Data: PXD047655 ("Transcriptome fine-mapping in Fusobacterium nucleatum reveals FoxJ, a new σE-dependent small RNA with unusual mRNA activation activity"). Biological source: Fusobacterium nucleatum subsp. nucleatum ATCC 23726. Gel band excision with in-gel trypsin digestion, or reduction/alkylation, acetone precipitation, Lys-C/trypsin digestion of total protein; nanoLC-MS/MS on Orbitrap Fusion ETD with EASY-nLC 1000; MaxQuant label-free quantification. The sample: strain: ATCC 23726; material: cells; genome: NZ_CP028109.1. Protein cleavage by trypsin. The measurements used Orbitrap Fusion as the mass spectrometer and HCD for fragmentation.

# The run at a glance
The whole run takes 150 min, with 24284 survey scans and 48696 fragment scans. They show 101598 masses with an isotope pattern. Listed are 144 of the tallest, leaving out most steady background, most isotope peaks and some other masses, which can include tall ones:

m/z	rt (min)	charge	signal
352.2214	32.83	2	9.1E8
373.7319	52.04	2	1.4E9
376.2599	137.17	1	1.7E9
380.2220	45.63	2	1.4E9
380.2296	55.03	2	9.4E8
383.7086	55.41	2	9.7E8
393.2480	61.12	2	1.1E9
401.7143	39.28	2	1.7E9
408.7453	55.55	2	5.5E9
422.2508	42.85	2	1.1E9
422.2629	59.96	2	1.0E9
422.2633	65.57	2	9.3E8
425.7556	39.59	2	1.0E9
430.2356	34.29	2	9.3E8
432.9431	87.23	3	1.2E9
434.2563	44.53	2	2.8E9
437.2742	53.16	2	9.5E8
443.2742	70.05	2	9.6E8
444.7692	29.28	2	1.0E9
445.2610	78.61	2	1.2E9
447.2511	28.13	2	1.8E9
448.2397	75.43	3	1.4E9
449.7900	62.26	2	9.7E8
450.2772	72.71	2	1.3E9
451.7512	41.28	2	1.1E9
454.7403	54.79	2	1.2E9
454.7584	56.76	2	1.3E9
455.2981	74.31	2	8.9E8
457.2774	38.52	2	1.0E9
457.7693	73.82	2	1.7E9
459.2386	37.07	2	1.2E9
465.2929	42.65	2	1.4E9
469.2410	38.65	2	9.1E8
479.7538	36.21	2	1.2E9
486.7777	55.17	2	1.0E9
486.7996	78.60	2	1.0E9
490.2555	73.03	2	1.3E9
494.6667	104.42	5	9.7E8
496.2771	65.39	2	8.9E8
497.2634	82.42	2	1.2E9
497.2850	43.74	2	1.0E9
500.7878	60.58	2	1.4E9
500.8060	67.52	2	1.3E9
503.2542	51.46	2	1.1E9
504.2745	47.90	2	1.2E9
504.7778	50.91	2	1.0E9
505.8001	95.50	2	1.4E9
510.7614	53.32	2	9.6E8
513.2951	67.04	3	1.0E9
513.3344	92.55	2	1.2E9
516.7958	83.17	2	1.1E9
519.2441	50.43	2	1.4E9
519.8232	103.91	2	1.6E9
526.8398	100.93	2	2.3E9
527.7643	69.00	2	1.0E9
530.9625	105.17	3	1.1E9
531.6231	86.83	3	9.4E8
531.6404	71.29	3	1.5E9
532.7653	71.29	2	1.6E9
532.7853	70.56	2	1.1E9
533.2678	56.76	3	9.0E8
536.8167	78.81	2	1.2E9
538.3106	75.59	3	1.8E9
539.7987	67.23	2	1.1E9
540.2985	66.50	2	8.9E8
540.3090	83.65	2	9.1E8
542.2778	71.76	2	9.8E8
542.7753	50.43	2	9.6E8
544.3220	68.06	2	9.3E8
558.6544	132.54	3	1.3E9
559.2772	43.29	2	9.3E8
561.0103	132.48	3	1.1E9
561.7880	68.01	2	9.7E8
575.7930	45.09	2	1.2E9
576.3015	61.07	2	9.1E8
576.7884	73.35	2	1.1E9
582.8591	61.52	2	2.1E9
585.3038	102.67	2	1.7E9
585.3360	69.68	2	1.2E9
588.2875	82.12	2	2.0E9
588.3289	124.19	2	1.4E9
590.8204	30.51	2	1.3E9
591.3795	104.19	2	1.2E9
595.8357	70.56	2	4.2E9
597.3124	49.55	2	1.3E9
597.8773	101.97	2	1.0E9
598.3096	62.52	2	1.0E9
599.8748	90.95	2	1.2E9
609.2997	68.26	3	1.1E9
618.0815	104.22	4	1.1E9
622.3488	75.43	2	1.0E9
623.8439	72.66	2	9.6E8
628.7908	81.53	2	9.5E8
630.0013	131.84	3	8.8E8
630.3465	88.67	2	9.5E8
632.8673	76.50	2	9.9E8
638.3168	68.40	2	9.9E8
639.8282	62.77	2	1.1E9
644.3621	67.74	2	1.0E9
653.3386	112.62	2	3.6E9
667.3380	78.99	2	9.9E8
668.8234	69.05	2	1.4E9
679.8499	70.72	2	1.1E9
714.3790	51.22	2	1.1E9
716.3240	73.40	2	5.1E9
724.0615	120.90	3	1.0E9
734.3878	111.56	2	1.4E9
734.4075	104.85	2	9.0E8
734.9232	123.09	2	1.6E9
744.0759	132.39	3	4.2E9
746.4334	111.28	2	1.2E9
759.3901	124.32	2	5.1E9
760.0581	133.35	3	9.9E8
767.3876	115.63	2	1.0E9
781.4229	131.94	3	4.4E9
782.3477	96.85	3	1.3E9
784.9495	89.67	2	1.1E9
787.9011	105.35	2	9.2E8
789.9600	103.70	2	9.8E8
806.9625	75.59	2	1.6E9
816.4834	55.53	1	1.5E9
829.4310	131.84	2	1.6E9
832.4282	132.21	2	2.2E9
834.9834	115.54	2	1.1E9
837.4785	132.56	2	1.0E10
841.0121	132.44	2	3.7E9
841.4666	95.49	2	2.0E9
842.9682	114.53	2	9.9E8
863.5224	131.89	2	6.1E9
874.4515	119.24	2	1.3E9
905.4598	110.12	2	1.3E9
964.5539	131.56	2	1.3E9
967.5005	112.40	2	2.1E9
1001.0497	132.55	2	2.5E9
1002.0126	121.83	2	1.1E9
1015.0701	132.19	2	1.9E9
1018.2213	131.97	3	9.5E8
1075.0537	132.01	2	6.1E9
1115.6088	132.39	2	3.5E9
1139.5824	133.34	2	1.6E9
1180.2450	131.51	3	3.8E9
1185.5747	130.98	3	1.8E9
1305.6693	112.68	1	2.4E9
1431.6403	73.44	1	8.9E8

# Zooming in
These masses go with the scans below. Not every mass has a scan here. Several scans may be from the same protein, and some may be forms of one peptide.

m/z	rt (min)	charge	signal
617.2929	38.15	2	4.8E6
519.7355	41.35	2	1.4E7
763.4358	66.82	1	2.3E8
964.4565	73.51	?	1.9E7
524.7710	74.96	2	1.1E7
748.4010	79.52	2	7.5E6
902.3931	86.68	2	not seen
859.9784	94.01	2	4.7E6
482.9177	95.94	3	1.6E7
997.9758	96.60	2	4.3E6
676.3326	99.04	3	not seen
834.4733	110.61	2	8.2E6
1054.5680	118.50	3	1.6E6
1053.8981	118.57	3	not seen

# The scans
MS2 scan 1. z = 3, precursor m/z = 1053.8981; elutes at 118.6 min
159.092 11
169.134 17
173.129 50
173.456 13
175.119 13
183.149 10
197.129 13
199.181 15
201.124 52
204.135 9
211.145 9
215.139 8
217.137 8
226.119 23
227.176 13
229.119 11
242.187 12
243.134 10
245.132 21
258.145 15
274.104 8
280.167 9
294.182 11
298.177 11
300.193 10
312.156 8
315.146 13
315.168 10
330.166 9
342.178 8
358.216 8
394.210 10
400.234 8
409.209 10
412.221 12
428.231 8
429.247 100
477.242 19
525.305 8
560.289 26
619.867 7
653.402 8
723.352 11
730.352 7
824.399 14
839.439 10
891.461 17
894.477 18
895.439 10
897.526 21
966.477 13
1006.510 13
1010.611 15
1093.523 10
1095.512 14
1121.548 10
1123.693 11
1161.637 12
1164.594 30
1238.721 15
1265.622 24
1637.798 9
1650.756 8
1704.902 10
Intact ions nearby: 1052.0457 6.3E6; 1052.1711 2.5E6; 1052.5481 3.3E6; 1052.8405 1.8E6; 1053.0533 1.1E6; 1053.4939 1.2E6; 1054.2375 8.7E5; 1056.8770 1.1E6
Sequence: LMLKPNSILIDVGAGTGTIGIEAATYMPQGK
Match probability: 99%
Competing matches: n/a
From: Precorrin-6Y C5,15-methyltransferase (Decarboxylating), CbiT subunit (cbiT, D5RA06)
Annotated peaks:
159.092 11 unknown
169.134 17 unknown
173.129 50 unknown
173.456 13 unknown
175.119 13 unknown
183.149 10 unknown
197.129 13 unknown
199.181 15 unknown
201.124 52 unknown
204.135 9 y2
211.145 9 unknown
215.139 8 unknown
217.137 8 a2
226.119 23 unknown
227.176 13 unknown
229.119 11 unknown
242.187 12 unknown
243.134 10 unknown
245.132 21 b2
258.145 15 unknown
274.104 8 unknown
280.167 9 unknown
294.182 11 unknown
298.177 11 unknown
300.193 10 unknown
312.156 8 unknown
315.146 13 unknown
315.168 10 y3-NH3
330.166 9 unknown
342.178 8 unknown
358.216 8 b3
394.210 10 unknown
400.234 8 unknown
409.209 10 unknown
412.221 12 y4-NH3
428.231 8 unknown
429.247 100 y4
477.242 19 unknown
525.305 8 int PNSIL
560.289 26 y5
619.867 7 b11^2
653.402 8 unknown
723.352 11 y6
730.352 7 unknown
824.399 14 y7
839.439 10 unknown
891.461 17 unknown
894.477 18 unknown
895.439 10 y8
897.526 21 b8
966.477 13 y9
1006.510 13 unknown
1010.611 15 b9
1093.523 10 unknown
1095.512 14 y10
1121.548 10 unknown
1123.693 11 b10
1161.637 12 unknown
1164.594 30 unknown
1238.721 15 b11
1265.622 24 y12
1637.798 9 unknown
1650.756 8 unknown
1704.902 10 unknown

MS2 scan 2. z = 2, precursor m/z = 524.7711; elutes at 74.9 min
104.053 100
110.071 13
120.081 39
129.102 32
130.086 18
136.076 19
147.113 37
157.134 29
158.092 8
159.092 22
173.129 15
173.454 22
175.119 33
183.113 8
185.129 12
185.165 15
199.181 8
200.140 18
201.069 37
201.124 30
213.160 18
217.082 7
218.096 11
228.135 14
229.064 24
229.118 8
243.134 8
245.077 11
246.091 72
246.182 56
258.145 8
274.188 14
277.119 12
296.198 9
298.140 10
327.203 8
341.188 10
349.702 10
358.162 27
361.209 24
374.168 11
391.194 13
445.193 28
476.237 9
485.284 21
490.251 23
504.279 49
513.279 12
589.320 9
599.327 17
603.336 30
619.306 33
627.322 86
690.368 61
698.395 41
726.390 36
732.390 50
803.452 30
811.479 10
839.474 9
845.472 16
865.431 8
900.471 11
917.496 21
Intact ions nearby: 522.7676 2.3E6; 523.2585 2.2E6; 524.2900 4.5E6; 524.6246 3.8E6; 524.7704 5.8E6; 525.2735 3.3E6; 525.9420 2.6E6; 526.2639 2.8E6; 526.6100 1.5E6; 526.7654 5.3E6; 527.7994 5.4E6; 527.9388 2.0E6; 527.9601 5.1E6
Sequence: MNLSLEDVK
Match probability: 99%
Competing matches: n/a
From: D-aminoacyl-tRNA deacylase (dtd, Q8RGF0)
Annotated peaks:
104.053 100 imm. M
110.071 13 unknown
120.081 39 unknown
129.102 32 y1-H2O
130.086 18 y1-NH3
136.076 19 unknown
147.113 37 y1
157.134 29 unknown
158.092 8 unknown
159.092 22 unknown
173.129 15 unknown
173.454 22 unknown
175.119 33 unknown
183.113 8 unknown
185.129 12 unknown
185.165 15 unknown
199.181 8 unknown
200.140 18 unknown
201.069 37 unknown
201.124 30 unknown
213.160 18 unknown
217.082 7 unknown
218.096 11 a2
228.135 14 unknown
229.064 24 b2-NH3
229.118 8 unknown
243.134 8 unknown
245.077 11 unknown
246.091 72 b2
246.182 56 y2
258.145 8 unknown
274.188 14 unknown
277.119 12 unknown
296.198 9 unknown
298.140 10 unknown
327.203 8 unknown
341.188 10 unknown
349.702 10 unknown
358.162 27 int LED
361.209 24 y3
374.168 11 unknown
391.194 13 unknown
445.193 28 int SLED
476.237 9 unknown
485.284 21 unknown
490.251 23 y4
504.279 49 unknown
513.279 12 unknown
589.320 9 unknown
599.327 17 unknown
603.336 30 y5
619.306 33 unknown
627.322 86 unknown
690.368 61 y6
698.395 41 unknown
726.390 36 unknown
732.390 50 unknown
803.452 30 y7
811.479 10 unknown
839.474 9 unknown
845.472 16 unknown
865.431 8 unknown
900.471 11 y8-NH3
917.496 21 y8
Apparently also in the isolation window: IRENNVIIDISER (3+, m/z 524.29): 175.12: y1; 391.19: y3; 504.28: y4; 513.28: b4; 619.31: y5; 627.32: b5; 726.39: b6; 732.39: y6; 839.47: b7; 845.47: y7

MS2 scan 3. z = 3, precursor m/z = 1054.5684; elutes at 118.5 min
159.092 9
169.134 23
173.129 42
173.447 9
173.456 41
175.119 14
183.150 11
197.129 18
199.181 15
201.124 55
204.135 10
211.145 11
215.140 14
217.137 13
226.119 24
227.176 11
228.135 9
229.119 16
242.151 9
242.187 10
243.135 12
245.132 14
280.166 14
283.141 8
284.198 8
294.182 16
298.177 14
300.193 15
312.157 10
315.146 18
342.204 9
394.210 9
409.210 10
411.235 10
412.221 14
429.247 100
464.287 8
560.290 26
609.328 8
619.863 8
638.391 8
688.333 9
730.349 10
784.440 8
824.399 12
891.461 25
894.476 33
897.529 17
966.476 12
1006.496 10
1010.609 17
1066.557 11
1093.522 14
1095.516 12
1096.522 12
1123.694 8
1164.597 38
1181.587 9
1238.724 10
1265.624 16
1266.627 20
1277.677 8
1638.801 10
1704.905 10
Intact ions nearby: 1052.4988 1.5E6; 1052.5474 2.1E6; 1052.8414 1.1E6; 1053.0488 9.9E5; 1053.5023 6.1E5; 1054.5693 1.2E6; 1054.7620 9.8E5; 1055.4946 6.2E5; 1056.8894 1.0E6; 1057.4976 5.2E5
Sequence: LMLKPNSILIDVGAGTGTIGIEAATYMPQGK picked at isotope +2
Match probability: 90%
Competing matches: n/a
From: Precorrin-6Y C5,15-methyltransferase (Decarboxylating), CbiT subunit (cbiT, D5RA06)
Annotated peaks:
159.092 9 unknown
169.134 23 unknown
173.129 42 unknown
173.447 9 unknown
173.456 41 unknown
175.119 14 unknown
183.150 11 unknown
197.129 18 unknown
199.181 15 unknown
201.124 55 unknown
204.135 10 y2
211.145 11 unknown
215.140 14 unknown
217.137 13 a2
226.119 24 unknown
227.176 11 unknown
228.135 9 int VGA
229.119 16 unknown
242.151 9 unknown
242.187 10 unknown
243.135 12 unknown
245.132 14 b2
280.166 14 unknown
283.141 8 int PQG
284.198 8 int IGI
294.182 16 unknown
298.177 14 unknown
300.193 15 unknown
312.157 10 unknown
315.146 18 unknown
342.204 9 int LID
394.210 9 unknown
409.210 10 unknown
411.235 10 y4-H2O
412.221 14 y4-NH3
429.247 100 y4
464.287 8 unknown
560.290 26 y5
609.328 8 unknown
619.863 8 b11^2
638.391 8 int PNSILI
688.333 9 unknown
730.349 10 unknown
784.440 8 b7
824.399 12 y7
891.461 25 unknown
894.476 33 unknown
897.529 17 b8
966.476 12 y9
1006.496 10 unknown
1010.609 17 b9
1066.557 11 unknown
1093.522 14 unknown
1095.516 12 y10
1096.522 12 y10 isotope
1123.694 8 b10
1164.597 38 unknown
1181.587 9 unknown
1238.724 10 b11
1265.624 16 y12
1266.627 20 y12 isotope
1277.677 8 unknown
1638.801 10 unknown
1704.905 10 unknown

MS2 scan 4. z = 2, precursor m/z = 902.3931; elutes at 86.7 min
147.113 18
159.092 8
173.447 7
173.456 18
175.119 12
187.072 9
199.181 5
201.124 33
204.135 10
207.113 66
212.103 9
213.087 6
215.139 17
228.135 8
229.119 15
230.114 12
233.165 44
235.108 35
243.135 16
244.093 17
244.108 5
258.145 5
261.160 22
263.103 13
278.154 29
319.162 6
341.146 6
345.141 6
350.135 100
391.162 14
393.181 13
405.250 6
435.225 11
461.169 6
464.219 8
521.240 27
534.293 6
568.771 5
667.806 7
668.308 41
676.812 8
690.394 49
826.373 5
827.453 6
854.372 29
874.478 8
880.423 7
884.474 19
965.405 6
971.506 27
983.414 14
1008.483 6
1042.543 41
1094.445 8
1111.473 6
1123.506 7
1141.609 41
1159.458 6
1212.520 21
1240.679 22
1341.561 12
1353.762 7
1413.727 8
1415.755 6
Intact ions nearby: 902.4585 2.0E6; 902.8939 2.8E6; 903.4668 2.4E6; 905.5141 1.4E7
Sequence: SFDIETQEGEFGADMK
Match probability: 99%
Competing matches: n/a
From: D-aminoacyl-tRNA deacylase (dtd, Q8RGF0)
Annotated peaks:
147.113 18 y1
159.092 8 unknown
173.447 7 unknown
173.456 18 unknown
175.119 12 unknown
187.072 9 int EG
199.181 5 unknown
201.124 33 int DI-CO
204.135 10 unknown
207.113 66 a2
212.103 9 int TQ-H2O
213.087 6 unknown
215.139 17 int IE-CO
228.135 8 unknown
229.119 15 int DI
230.114 12 int TQ
233.165 44 unknown
235.108 35 b2
243.135 16 int IE
244.093 17 int GAD
244.108 5 unknown
258.145 5 unknown
261.160 22 unknown
263.103 13 int FD
278.154 29 y2
319.162 6 unknown
341.146 6 unknown
345.141 6 unknown
350.135 100 b3
391.162 14 int GEFG
393.181 13 y3
405.250 6 unknown
435.225 11 unknown
461.169 6 unknown
464.219 8 y4
521.240 27 y5
534.293 6 unknown
568.771 5 unknown
667.806 7 unknown
668.308 41 y6
676.812 8 unknown
690.394 49 unknown
826.373 5 unknown
827.453 6 unknown
854.372 29 y8
874.478 8 unknown
880.423 7 unknown
884.474 19 unknown
965.405 6 y9-H2O
971.506 27 unknown
983.414 14 y9
1008.483 6 unknown
1042.543 41 unknown
1094.445 8 y10-NH3
1111.473 6 y10
1123.506 7 unknown
1141.609 41 unknown
1159.458 6 unknown
1212.520 21 y11
1240.679 22 unknown
1341.561 12 y12
1353.762 7 unknown
1413.727 8 unknown
1415.755 6 unknown
Apparently also in the isolation window: KYLENMTQDQTLVVASGHPTGLFR (3+, m/z 902.46): 175.12: y1; 405.25: b3; 534.29: b4; 690.39: y6; 827.45: y7; 880.42: b7; 884.47: y8; 971.51: y9; 1008.48: b8; 1042.54: y10; 1123.51: b9; 1141.61: y11; 1240.68: y12; 1353.76: y13

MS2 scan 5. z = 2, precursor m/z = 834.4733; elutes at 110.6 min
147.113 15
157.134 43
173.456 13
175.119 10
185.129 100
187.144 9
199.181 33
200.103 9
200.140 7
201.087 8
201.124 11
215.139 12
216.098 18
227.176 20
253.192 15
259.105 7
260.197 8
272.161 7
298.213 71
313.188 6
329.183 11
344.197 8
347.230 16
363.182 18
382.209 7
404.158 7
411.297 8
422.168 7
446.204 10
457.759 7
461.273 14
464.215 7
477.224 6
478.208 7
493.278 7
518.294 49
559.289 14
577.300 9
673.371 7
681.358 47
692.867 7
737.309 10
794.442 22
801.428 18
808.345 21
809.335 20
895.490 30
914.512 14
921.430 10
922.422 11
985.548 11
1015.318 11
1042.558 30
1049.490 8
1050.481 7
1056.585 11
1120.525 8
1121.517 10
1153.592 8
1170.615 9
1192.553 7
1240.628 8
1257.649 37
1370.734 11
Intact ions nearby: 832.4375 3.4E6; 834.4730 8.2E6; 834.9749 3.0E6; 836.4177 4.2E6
Sequence: ALIISQFTLYGNSIK
Match probability: 99%
Competing matches: n/a
From: D-aminoacyl-tRNA deacylase (dtd, Q8RGF0)
Annotated peaks:
147.113 15 y1
157.134 43 a2
173.456 13 unknown
175.119 10 unknown
185.129 100 b2
187.144 9 int TL-CO
199.181 33 int LI-CO
200.103 9 unknown
200.140 7 unknown
201.087 8 unknown
201.124 11 int IS
215.139 12 int TL
216.098 18 int SQ
227.176 20 int LI
253.192 15 unknown
259.105 7 int GNS
260.197 8 y2
272.161 7 unknown
298.213 71 b3
313.188 6 unknown
329.183 11 int ISQ
344.197 8 unknown
347.230 16 y3
363.182 18 unknown
382.209 7 unknown
404.158 7 unknown
411.297 8 b4
422.168 7 int YGNS
446.204 10 unknown
457.759 7 unknown
461.273 14 y4
464.215 7 int SQFT
477.224 6 unknown
478.208 7 unknown
493.278 7 unknown
518.294 49 y5
559.289 14 unknown
577.300 9 y10-NH3^2
673.371 7 unknown
681.358 47 y6
692.867 7 unknown
737.309 10 unknown
794.442 22 y7
801.428 18 unknown
808.345 21 unknown
809.335 20 unknown
895.490 30 y8
914.512 14 unknown
921.430 10 unknown
922.422 11 unknown
985.548 11 unknown
1015.318 11 unknown
1042.558 30 y9
1049.490 8 unknown
1050.481 7 unknown
1056.585 11 unknown
1120.525 8 unknown
1121.517 10 unknown
1153.592 8 y10-NH3
1170.615 9 y10
1192.553 7 unknown
1240.628 8 y11-NH3
1257.649 37 y11
1370.734 11 y12

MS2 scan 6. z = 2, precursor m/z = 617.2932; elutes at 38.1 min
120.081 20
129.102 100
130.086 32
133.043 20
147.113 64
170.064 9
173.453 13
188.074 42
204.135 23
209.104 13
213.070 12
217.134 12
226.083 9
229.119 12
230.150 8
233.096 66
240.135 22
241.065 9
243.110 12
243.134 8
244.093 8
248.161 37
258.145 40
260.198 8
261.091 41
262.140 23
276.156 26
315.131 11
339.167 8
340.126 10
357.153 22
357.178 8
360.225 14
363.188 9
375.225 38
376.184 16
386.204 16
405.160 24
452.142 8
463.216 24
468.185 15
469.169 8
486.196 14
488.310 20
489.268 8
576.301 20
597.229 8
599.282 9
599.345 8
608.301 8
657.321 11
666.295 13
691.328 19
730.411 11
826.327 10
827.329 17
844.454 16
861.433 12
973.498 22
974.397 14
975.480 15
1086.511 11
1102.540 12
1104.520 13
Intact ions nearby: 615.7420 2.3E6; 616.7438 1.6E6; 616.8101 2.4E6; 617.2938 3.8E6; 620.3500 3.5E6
Sequence: MEENNQIVEK
Match probability: 99%
Competing matches: n/a
From: Ribosome maturation factor RimP (rimP, Q8RHJ4)
Annotated peaks:
120.081 20 unknown
129.102 100 y1-H2O
130.086 32 y1-NH3
133.043 20 unknown
147.113 64 y1
170.064 9 unknown
173.453 13 unknown
188.074 42 unknown
204.135 23 unknown
209.104 13 unknown
213.070 12 unknown
217.134 12 unknown
226.083 9 unknown
229.119 12 unknown
230.150 8 unknown
233.096 66 a2
240.135 22 unknown
241.065 9 unknown
243.110 12 unknown
243.134 8 unknown
244.093 8 unknown
248.161 37 unknown
258.145 40 y2-H2O
260.198 8 unknown
261.091 41 b2
262.140 23 unknown
276.156 26 y2
315.131 11 unknown
339.167 8 unknown
340.126 10 unknown
357.153 22 int NNQ
357.178 8 unknown
360.225 14 unknown
363.188 9 unknown
375.225 38 y3
376.184 16 unknown
386.204 16 unknown
405.160 24 unknown
452.142 8 unknown
463.216 24 unknown
468.185 15 unknown
469.169 8 unknown
486.196 14 int ENNQ
488.310 20 y4
489.268 8 unknown
576.301 20 unknown
597.229 8 unknown
599.282 9 unknown
599.345 8 y5-NH3
608.301 8 unknown
657.321 11 unknown
666.295 13 unknown
691.328 19 unknown
730.411 11 y6
826.327 10 unknown
827.329 17 unknown
844.454 16 y7
861.433 12 unknown
973.498 22 y8
974.397 14 unknown
975.480 15 unknown
1086.511 11 unknown
1102.540 12 y9
1104.520 13 unknown
Apparently also in the isolation window: KENGIDLSNDK (2+, m/z 616.81): 262.14: y2; 376.18: y3; 463.22: y4; 576.30: y5; 657.32: b6; 691.33: y6; 861.43: y8; 975.48: y9; 1086.51: b10; 1104.52: y10

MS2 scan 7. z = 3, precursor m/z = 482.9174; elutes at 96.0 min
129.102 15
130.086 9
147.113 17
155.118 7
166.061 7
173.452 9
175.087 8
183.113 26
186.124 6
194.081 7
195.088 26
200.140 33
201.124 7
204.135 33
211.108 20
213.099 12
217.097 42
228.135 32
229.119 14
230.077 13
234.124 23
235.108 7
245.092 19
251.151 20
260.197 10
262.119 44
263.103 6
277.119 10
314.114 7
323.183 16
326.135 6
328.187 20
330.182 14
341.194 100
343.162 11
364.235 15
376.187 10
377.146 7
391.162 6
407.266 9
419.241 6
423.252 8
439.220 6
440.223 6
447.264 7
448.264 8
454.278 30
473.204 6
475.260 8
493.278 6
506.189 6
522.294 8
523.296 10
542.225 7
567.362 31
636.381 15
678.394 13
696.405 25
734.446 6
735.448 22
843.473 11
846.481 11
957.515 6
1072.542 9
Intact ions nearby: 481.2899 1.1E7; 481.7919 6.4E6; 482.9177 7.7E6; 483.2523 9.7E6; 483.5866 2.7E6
Sequence: FNLDNFELIHGK
Match probability: 99%
Competing matches: n/a
From: Precorrin-6Y C5,15-methyltransferase (Decarboxylating), CbiT subunit (cbiT, D5RA06)
Annotated peaks:
129.102 15 y1-H2O
130.086 9 y1-NH3
147.113 17 y1
155.118 7 unknown
166.061 7 unknown
173.452 9 unknown
175.087 8 unknown
183.113 26 unknown
186.124 6 y2-H2O
194.081 7 unknown
195.088 26 unknown
200.140 33 unknown
201.124 7 unknown
204.135 33 y2
211.108 20 unknown
213.099 12 unknown
217.097 42 unknown
228.135 32 unknown
229.119 14 unknown
230.077 13 unknown
234.124 23 a2
235.108 7 unknown
245.092 19 b2-NH3
251.151 20 unknown
260.197 10 unknown
262.119 44 b2
263.103 6 unknown
277.119 10 unknown
314.114 7 unknown
323.183 16 y3-H2O
326.135 6 unknown
328.187 20 unknown
330.182 14 unknown
341.194 100 y3
343.162 11 int NLD
364.235 15 int LIH
376.187 10 unknown
377.146 7 int DNF
391.162 6 int NFE
407.266 9 unknown
419.241 6 unknown
423.252 8 unknown
439.220 6 unknown
440.223 6 unknown
447.264 7 unknown
448.264 8 unknown
454.278 30 y4
473.204 6 b4-NH3
475.260 8 unknown
493.278 6 int ELIH
506.189 6 int DNFE
522.294 8 unknown
523.296 10 unknown
542.225 7 unknown
567.362 31 y5
636.381 15 unknown
678.394 13 y6-H2O
696.405 25 y6
734.446 6 unknown
735.448 22 unknown
843.473 11 y7
846.481 11 unknown
957.515 6 y8
1072.542 9 y9

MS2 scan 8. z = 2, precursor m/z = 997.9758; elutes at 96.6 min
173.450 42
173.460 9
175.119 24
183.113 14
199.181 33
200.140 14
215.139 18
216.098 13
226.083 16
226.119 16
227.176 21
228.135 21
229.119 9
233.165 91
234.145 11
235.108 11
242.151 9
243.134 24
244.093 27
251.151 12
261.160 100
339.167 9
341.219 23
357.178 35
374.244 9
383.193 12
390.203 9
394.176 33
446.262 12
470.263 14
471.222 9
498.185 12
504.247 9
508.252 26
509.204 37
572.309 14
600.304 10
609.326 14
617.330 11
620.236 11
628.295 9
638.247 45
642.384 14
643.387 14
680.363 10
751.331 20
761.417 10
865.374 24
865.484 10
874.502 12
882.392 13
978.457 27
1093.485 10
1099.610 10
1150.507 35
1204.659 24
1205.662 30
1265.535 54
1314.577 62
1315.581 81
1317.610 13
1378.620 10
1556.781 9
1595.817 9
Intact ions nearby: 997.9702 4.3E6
Sequence: IFIENLN[+0.9840]GDLNIEDC[+57.0215]SK
Match probability: 99%
Competing matches: n/a
From: Ribosome maturation factor RimP (rimP, Q8RHJ4)
Annotated peaks:
173.450 42 unknown
173.460 9 unknown
175.119 24 unknown
183.113 14 unknown
199.181 33 unknown
200.140 14 unknown
215.139 18 unknown
216.098 13 unknown
226.083 16 unknown
226.119 16 unknown
227.176 21 unknown
228.135 21 unknown
229.119 9 unknown
233.165 91 a2
234.145 11 y2
235.108 11 unknown
242.151 9 unknown
243.134 24 unknown
244.093 27 unknown
251.151 12 unknown
261.160 100 b2
339.167 9 int IEN-H2O
341.219 23 int LNI
357.178 35 int IEN
374.244 9 b3
383.193 12 unknown
390.203 9 int FIE
394.176 33 y3
446.262 12 unknown
470.263 14 int IENL
471.222 9 unknown
498.185 12 unknown
504.247 9 int FIEN
508.252 26 unknown
509.204 37 y4
572.309 14 unknown
600.304 10 b5-NH3
609.326 14 unknown
617.330 11 b5
620.236 11 y5-H2O
628.295 9 unknown
638.247 45 y5
642.384 14 unknown
643.387 14 unknown
680.363 10 unknown
751.331 20 y6
761.417 10 unknown
865.374 24 y7
865.484 10 unknown
874.502 12 unknown
882.392 13 unknown
978.457 27 y8
1093.485 10 y9
1099.610 10 unknown
1150.507 35 y10
1204.659 24 unknown
1205.662 30 unknown
1265.535 54 y11
1314.577 62 unknown
1315.581 81 unknown
1317.610 13 unknown
1378.620 10 y12
1556.781 9 unknown
1595.817 9 unknown

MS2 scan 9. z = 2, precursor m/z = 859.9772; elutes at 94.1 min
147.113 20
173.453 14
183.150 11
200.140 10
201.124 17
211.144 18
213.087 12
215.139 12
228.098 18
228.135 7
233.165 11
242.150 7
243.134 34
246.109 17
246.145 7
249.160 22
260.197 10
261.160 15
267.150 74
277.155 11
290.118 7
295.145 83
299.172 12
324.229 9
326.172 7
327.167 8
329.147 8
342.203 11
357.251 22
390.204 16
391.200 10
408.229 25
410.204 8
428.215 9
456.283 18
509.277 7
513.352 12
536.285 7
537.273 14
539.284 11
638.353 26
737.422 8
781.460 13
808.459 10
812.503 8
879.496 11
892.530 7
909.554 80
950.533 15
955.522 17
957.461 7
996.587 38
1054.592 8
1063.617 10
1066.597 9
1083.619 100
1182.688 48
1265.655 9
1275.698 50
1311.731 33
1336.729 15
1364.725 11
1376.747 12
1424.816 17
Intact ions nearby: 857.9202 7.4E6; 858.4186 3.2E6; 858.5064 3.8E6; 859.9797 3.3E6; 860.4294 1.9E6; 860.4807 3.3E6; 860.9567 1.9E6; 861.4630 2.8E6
Sequence: FFLEVSSPGLERPLK
Match probability: 99%
Competing matches: n/a
From: Ribosome maturation factor RimP (rimP, Q8RHJ4)
Annotated peaks:
147.113 20 y1
173.453 14 unknown
183.150 11 int PL-CO
200.140 10 unknown
201.124 17 unknown
211.144 18 int PL
213.087 12 unknown
215.139 12 int LE-CO
228.098 18 unknown
228.135 7 unknown
233.165 11 int FL-CO
242.150 7 unknown
243.134 34 int LE
246.109 17 unknown
246.145 7 unknown
249.160 22 unknown
260.197 10 y2
261.160 15 int FL
267.150 74 a2
277.155 11 unknown
290.118 7 unknown
295.145 83 b2
299.172 12 unknown
324.229 9 unknown
326.172 7 unknown
327.167 8 unknown
329.147 8 int SSPG
342.203 11 int LEV
357.251 22 y3
390.204 16 int FLE
391.200 10 unknown
408.229 25 b3
410.204 8 unknown
428.215 9 unknown
456.283 18 unknown
509.277 7 a4
513.352 12 y4
536.285 7 unknown
537.273 14 b4
539.284 11 unknown
638.353 26 unknown
737.422 8 unknown
781.460 13 unknown
808.459 10 unknown
812.503 8 y7
879.496 11 unknown
892.530 7 y8-NH3
909.554 80 y8
950.533 15 unknown
955.522 17 unknown
957.461 7 unknown
996.587 38 y9
1054.592 8 unknown
1063.617 10 unknown
1066.597 9 y10-NH3
1083.619 100 y10
1182.688 48 y11
1265.655 9 unknown
1275.698 50 unknown
1311.731 33 y12
1336.729 15 unknown
1364.725 11 unknown
1376.747 12 unknown
1424.816 17 y13
Apparently also in the isolation window: SGTVTPDIAAAVSEFKK (2+, m/z 860.96): 246.11: b3; 638.35: y5; 737.42: y6; 808.46: y7; 879.50: y8; 950.53: y9; 1063.62: y10; 1275.70: y12; 1376.75: y13

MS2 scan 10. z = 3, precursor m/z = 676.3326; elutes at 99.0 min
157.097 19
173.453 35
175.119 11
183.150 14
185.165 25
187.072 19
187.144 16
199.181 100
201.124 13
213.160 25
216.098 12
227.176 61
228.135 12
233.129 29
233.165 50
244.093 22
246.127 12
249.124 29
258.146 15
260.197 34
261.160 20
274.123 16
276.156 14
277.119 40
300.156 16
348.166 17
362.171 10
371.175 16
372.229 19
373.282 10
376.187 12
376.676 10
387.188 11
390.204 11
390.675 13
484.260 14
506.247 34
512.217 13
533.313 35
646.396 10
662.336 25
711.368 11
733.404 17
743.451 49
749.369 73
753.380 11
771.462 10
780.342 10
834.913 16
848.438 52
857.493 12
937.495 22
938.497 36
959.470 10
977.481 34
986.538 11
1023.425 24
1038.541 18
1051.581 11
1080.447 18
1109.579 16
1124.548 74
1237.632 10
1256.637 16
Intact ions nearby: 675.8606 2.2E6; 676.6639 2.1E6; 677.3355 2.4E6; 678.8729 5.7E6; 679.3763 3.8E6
Sequence: [+57.0215]-VGPYTMMFGENPIC[+57.0215]IIK
Match probability: 35%
Competing matches: VGPYTMM[+57.0215]FGENPIC[+57.0215]IIK (5%); VGPYTM[+57.0215]MFGENPIC[+57.0215]IIK (5%)
The site of the modification is ambiguous.
From: Precorrin-6Y C5,15-methyltransferase (Decarboxylating), CbiT subunit (cbiT, D5RA06), if the peptide is right
Annotated peaks for the leading candidate:
157.097 19 b1
173.453 35 unknown
175.119 11 unknown
183.150 14 unknown
185.165 25 unknown
187.072 19 unknown
187.144 16 y3^2
199.181 100 unknown
201.124 13 unknown
213.160 25 unknown
216.098 12 unknown
227.176 61 unknown
228.135 12 unknown
233.129 29 unknown
233.165 50 unknown
244.093 22 unknown
246.127 12 unknown
249.124 29 unknown
258.146 15 unknown
260.197 34 y2
261.160 20 unknown
274.123 16 unknown
276.156 14 unknown
277.119 40 unknown
300.156 16 unknown
348.166 17 unknown
362.171 10 unknown
371.175 16 unknown
372.229 19 y6^2
373.282 10 y3
376.187 12 unknown
376.676 10 unknown
387.188 11 unknown
390.204 11 unknown
390.675 13 unknown
484.260 14 unknown
506.247 34 unknown
512.217 13 unknown
533.313 35 y4
646.396 10 y5
662.336 25 unknown
711.368 11 unknown
733.404 17 unknown
743.451 49 y6
749.369 73 unknown
753.380 11 unknown
771.462 10 unknown
780.342 10 unknown
834.913 16 unknown
848.438 52 unknown
857.493 12 y7
937.495 22 unknown
938.497 36 unknown
959.470 10 unknown
977.481 34 unknown
986.538 11 y8
1023.425 24 unknown
1038.541 18 unknown
1051.581 11 unknown
1080.447 18 unknown
1109.579 16 unknown
1124.548 74 unknown
1237.632 10 unknown
1256.637 16 unknown

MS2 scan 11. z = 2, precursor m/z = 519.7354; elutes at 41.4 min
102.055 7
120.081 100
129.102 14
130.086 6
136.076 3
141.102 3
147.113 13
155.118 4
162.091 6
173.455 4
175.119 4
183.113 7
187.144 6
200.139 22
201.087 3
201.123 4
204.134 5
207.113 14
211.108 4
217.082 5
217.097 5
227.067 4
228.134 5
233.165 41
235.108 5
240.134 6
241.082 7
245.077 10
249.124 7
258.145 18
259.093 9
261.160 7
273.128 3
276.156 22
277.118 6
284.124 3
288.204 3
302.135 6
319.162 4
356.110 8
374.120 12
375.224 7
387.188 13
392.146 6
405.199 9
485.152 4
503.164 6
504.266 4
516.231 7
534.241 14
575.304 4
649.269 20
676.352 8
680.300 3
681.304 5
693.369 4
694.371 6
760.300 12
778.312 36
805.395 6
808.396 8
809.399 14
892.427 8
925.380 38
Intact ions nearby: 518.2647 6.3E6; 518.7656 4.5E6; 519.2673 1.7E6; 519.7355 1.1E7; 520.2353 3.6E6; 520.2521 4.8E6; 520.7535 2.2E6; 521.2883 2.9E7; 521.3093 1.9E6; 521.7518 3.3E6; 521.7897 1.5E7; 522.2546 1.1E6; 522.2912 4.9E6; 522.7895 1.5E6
Sequence: IFEDEEEK
Match probability: 99%
Competing matches: n/a
From: D-aminoacyl-tRNA deacylase (dtd, Q8RGF0)
Annotated peaks:
102.055 7 imm. E
120.081 100 imm. F
129.102 14 y1-H2O
130.086 6 y1-NH3
136.076 3 unknown
141.102 3 unknown
147.113 13 y1
155.118 4 unknown
162.091 6 unknown
173.455 4 unknown
175.119 4 unknown
183.113 7 unknown
187.144 6 unknown
200.139 22 unknown
201.087 3 unknown
201.123 4 unknown
204.134 5 unknown
207.113 14 unknown
211.108 4 unknown
217.082 5 int ED-CO
217.097 5 unknown
227.067 4 int ED-H2O
228.134 5 unknown
233.165 41 a2
235.108 5 unknown
240.134 6 unknown
241.082 7 int EE-H2O
245.077 10 int ED
249.124 7 int FE-CO
258.145 18 y2-H2O
259.093 9 int EE
261.160 7 b2
273.128 3 unknown
276.156 22 y2
277.118 6 int FE
284.124 3 unknown
288.204 3 unknown
302.135 6 unknown
319.162 4 unknown
356.110 8 int EDE-H2O
374.120 12 int EDE
375.224 7 unknown
387.188 13 y3-H2O
392.146 6 int FED
405.199 9 y3
485.152 4 unknown
503.164 6 int EDEE
504.266 4 unknown
516.231 7 y4-H2O
534.241 14 y4
575.304 4 unknown
649.269 20 y5
676.352 8 unknown
680.300 3 unknown
681.304 5 unknown
693.369 4 unknown
694.371 6 unknown
760.300 12 y6-H2O
778.312 36 y6
805.395 6 unknown
808.396 8 unknown
809.399 14 unknown
892.427 8 unknown
925.380 38 y7

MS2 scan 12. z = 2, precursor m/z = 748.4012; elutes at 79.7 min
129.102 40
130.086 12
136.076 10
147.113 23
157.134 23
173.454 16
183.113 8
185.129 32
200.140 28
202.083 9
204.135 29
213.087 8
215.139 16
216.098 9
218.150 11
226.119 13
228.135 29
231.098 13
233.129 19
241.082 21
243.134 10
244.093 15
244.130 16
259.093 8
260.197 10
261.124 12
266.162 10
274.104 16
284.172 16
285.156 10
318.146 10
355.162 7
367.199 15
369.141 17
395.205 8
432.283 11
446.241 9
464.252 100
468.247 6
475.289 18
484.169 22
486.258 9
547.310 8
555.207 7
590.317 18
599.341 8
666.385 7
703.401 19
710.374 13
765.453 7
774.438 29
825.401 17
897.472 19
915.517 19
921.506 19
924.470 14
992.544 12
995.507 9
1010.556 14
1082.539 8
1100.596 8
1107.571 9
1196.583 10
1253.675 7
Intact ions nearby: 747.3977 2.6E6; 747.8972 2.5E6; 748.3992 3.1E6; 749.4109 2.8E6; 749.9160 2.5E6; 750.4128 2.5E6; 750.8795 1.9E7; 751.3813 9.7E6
Sequence: IEDKIEELIEHK
Match probability: 90%
Competing matches: n/a
From: a variant or close relative of Ribosome maturation factor RimP (rimP, Q8RHJ4)
Annotated peaks:
129.102 40 y1-H2O
130.086 12 y1-NH3
136.076 10 unknown
147.113 23 y1
157.134 23 unknown
173.454 16 unknown
183.113 8 unknown
185.129 32 unknown
200.140 28 unknown
202.083 9 unknown
204.135 29 unknown
213.087 8 unknown
215.139 16 a2
216.098 9 unknown
218.150 11 unknown
226.119 13 unknown
228.135 29 unknown
231.098 13 unknown
233.129 19 unknown
241.082 21 unknown
243.134 10 b2
244.093 15 unknown
244.130 16 unknown
259.093 8 unknown
260.197 10 unknown
261.124 12 unknown
266.162 10 y2-H2O
274.104 16 unknown
284.172 16 y2
285.156 10 unknown
318.146 10 unknown
355.162 7 unknown
367.199 15 unknown
369.141 17 unknown
395.205 8 y3-H2O
432.283 11 unknown
446.241 9 unknown
464.252 100 unknown
468.247 6 b4-H2O
475.289 18 unknown
484.169 22 unknown
486.258 9 b4
547.310 8 unknown
555.207 7 unknown
590.317 18 unknown
599.341 8 b5
666.385 7 unknown
703.401 19 unknown
710.374 13 b6-H2O
765.453 7 unknown
774.438 29 unknown
825.401 17 unknown
897.472 19 y7
915.517 19 unknown
921.506 19 unknown
924.470 14 unknown
992.544 12 y8-H2O
995.507 9 unknown
1010.556 14 y8
1082.539 8 unknown
1100.596 8 unknown
1107.571 9 unknown
1196.583 10 unknown
1253.675 7 y10
Apparently also in the isolation window: LAINSAVDYDTIAK (2+, m/z 747.40): 185.13: b2; 218.15: y2; 432.28: y4; 547.31: y5; 825.40: y7; 924.47: y8; 995.51: y9; 1082.54: y10; 1196.58: y11

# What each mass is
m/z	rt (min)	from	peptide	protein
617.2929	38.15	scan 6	MEENNQIVEK	rimP
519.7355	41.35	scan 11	IFEDEEEK	dtd
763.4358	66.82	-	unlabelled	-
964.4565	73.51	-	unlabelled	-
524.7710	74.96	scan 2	MNLSLEDVK	dtd
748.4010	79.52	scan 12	IEDKIEELIEHK	a variant or close relative of rimP
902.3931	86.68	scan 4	SFDIETQEGEFGADMK	dtd
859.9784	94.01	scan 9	FFLEVSSPGLERPLK	rimP
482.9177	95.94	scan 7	FNLDNFELIHGK	cbiT
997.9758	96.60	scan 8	IFIENLN[+0.9840]GDLNIEDC[+57.0215]SK	rimP
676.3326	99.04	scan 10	[+57.0215]-VGPYTMMFGENPIC[+57.0215]IIK (only a guess)	cbiT, if the peptide is right
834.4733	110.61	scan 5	ALIISQFTLYGNSIK	dtd
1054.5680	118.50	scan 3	LMLKPNSILIDVGAGTGTIGIEAATYMPQGK picked at isotope +2	cbiT
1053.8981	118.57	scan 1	LMLKPNSILIDVGAGTGTIGIEAATYMPQGK	cbiT

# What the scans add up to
- Scans 1, 3 and 7: 2 peptides of Precorrin-6Y C5,15-methyltransferase (Decarboxylating), CbiT subunit (cbiT, D5RA06). These scans cover residues 28-58 and 79-90 of its 189 residues. Scan 10 may belong here too.
- Scans 2, 4, 5 and 11: 4 peptides of D-aminoacyl-tRNA deacylase (dtd, Q8RGF0). These scans cover residues 54-70, 73-87 and 115-130 of its 151 residues.
- Scans 6, 8, 9 and 12: 4 peptides of Ribosome maturation factor RimP (rimP, Q8RHJ4) or of its close relatives.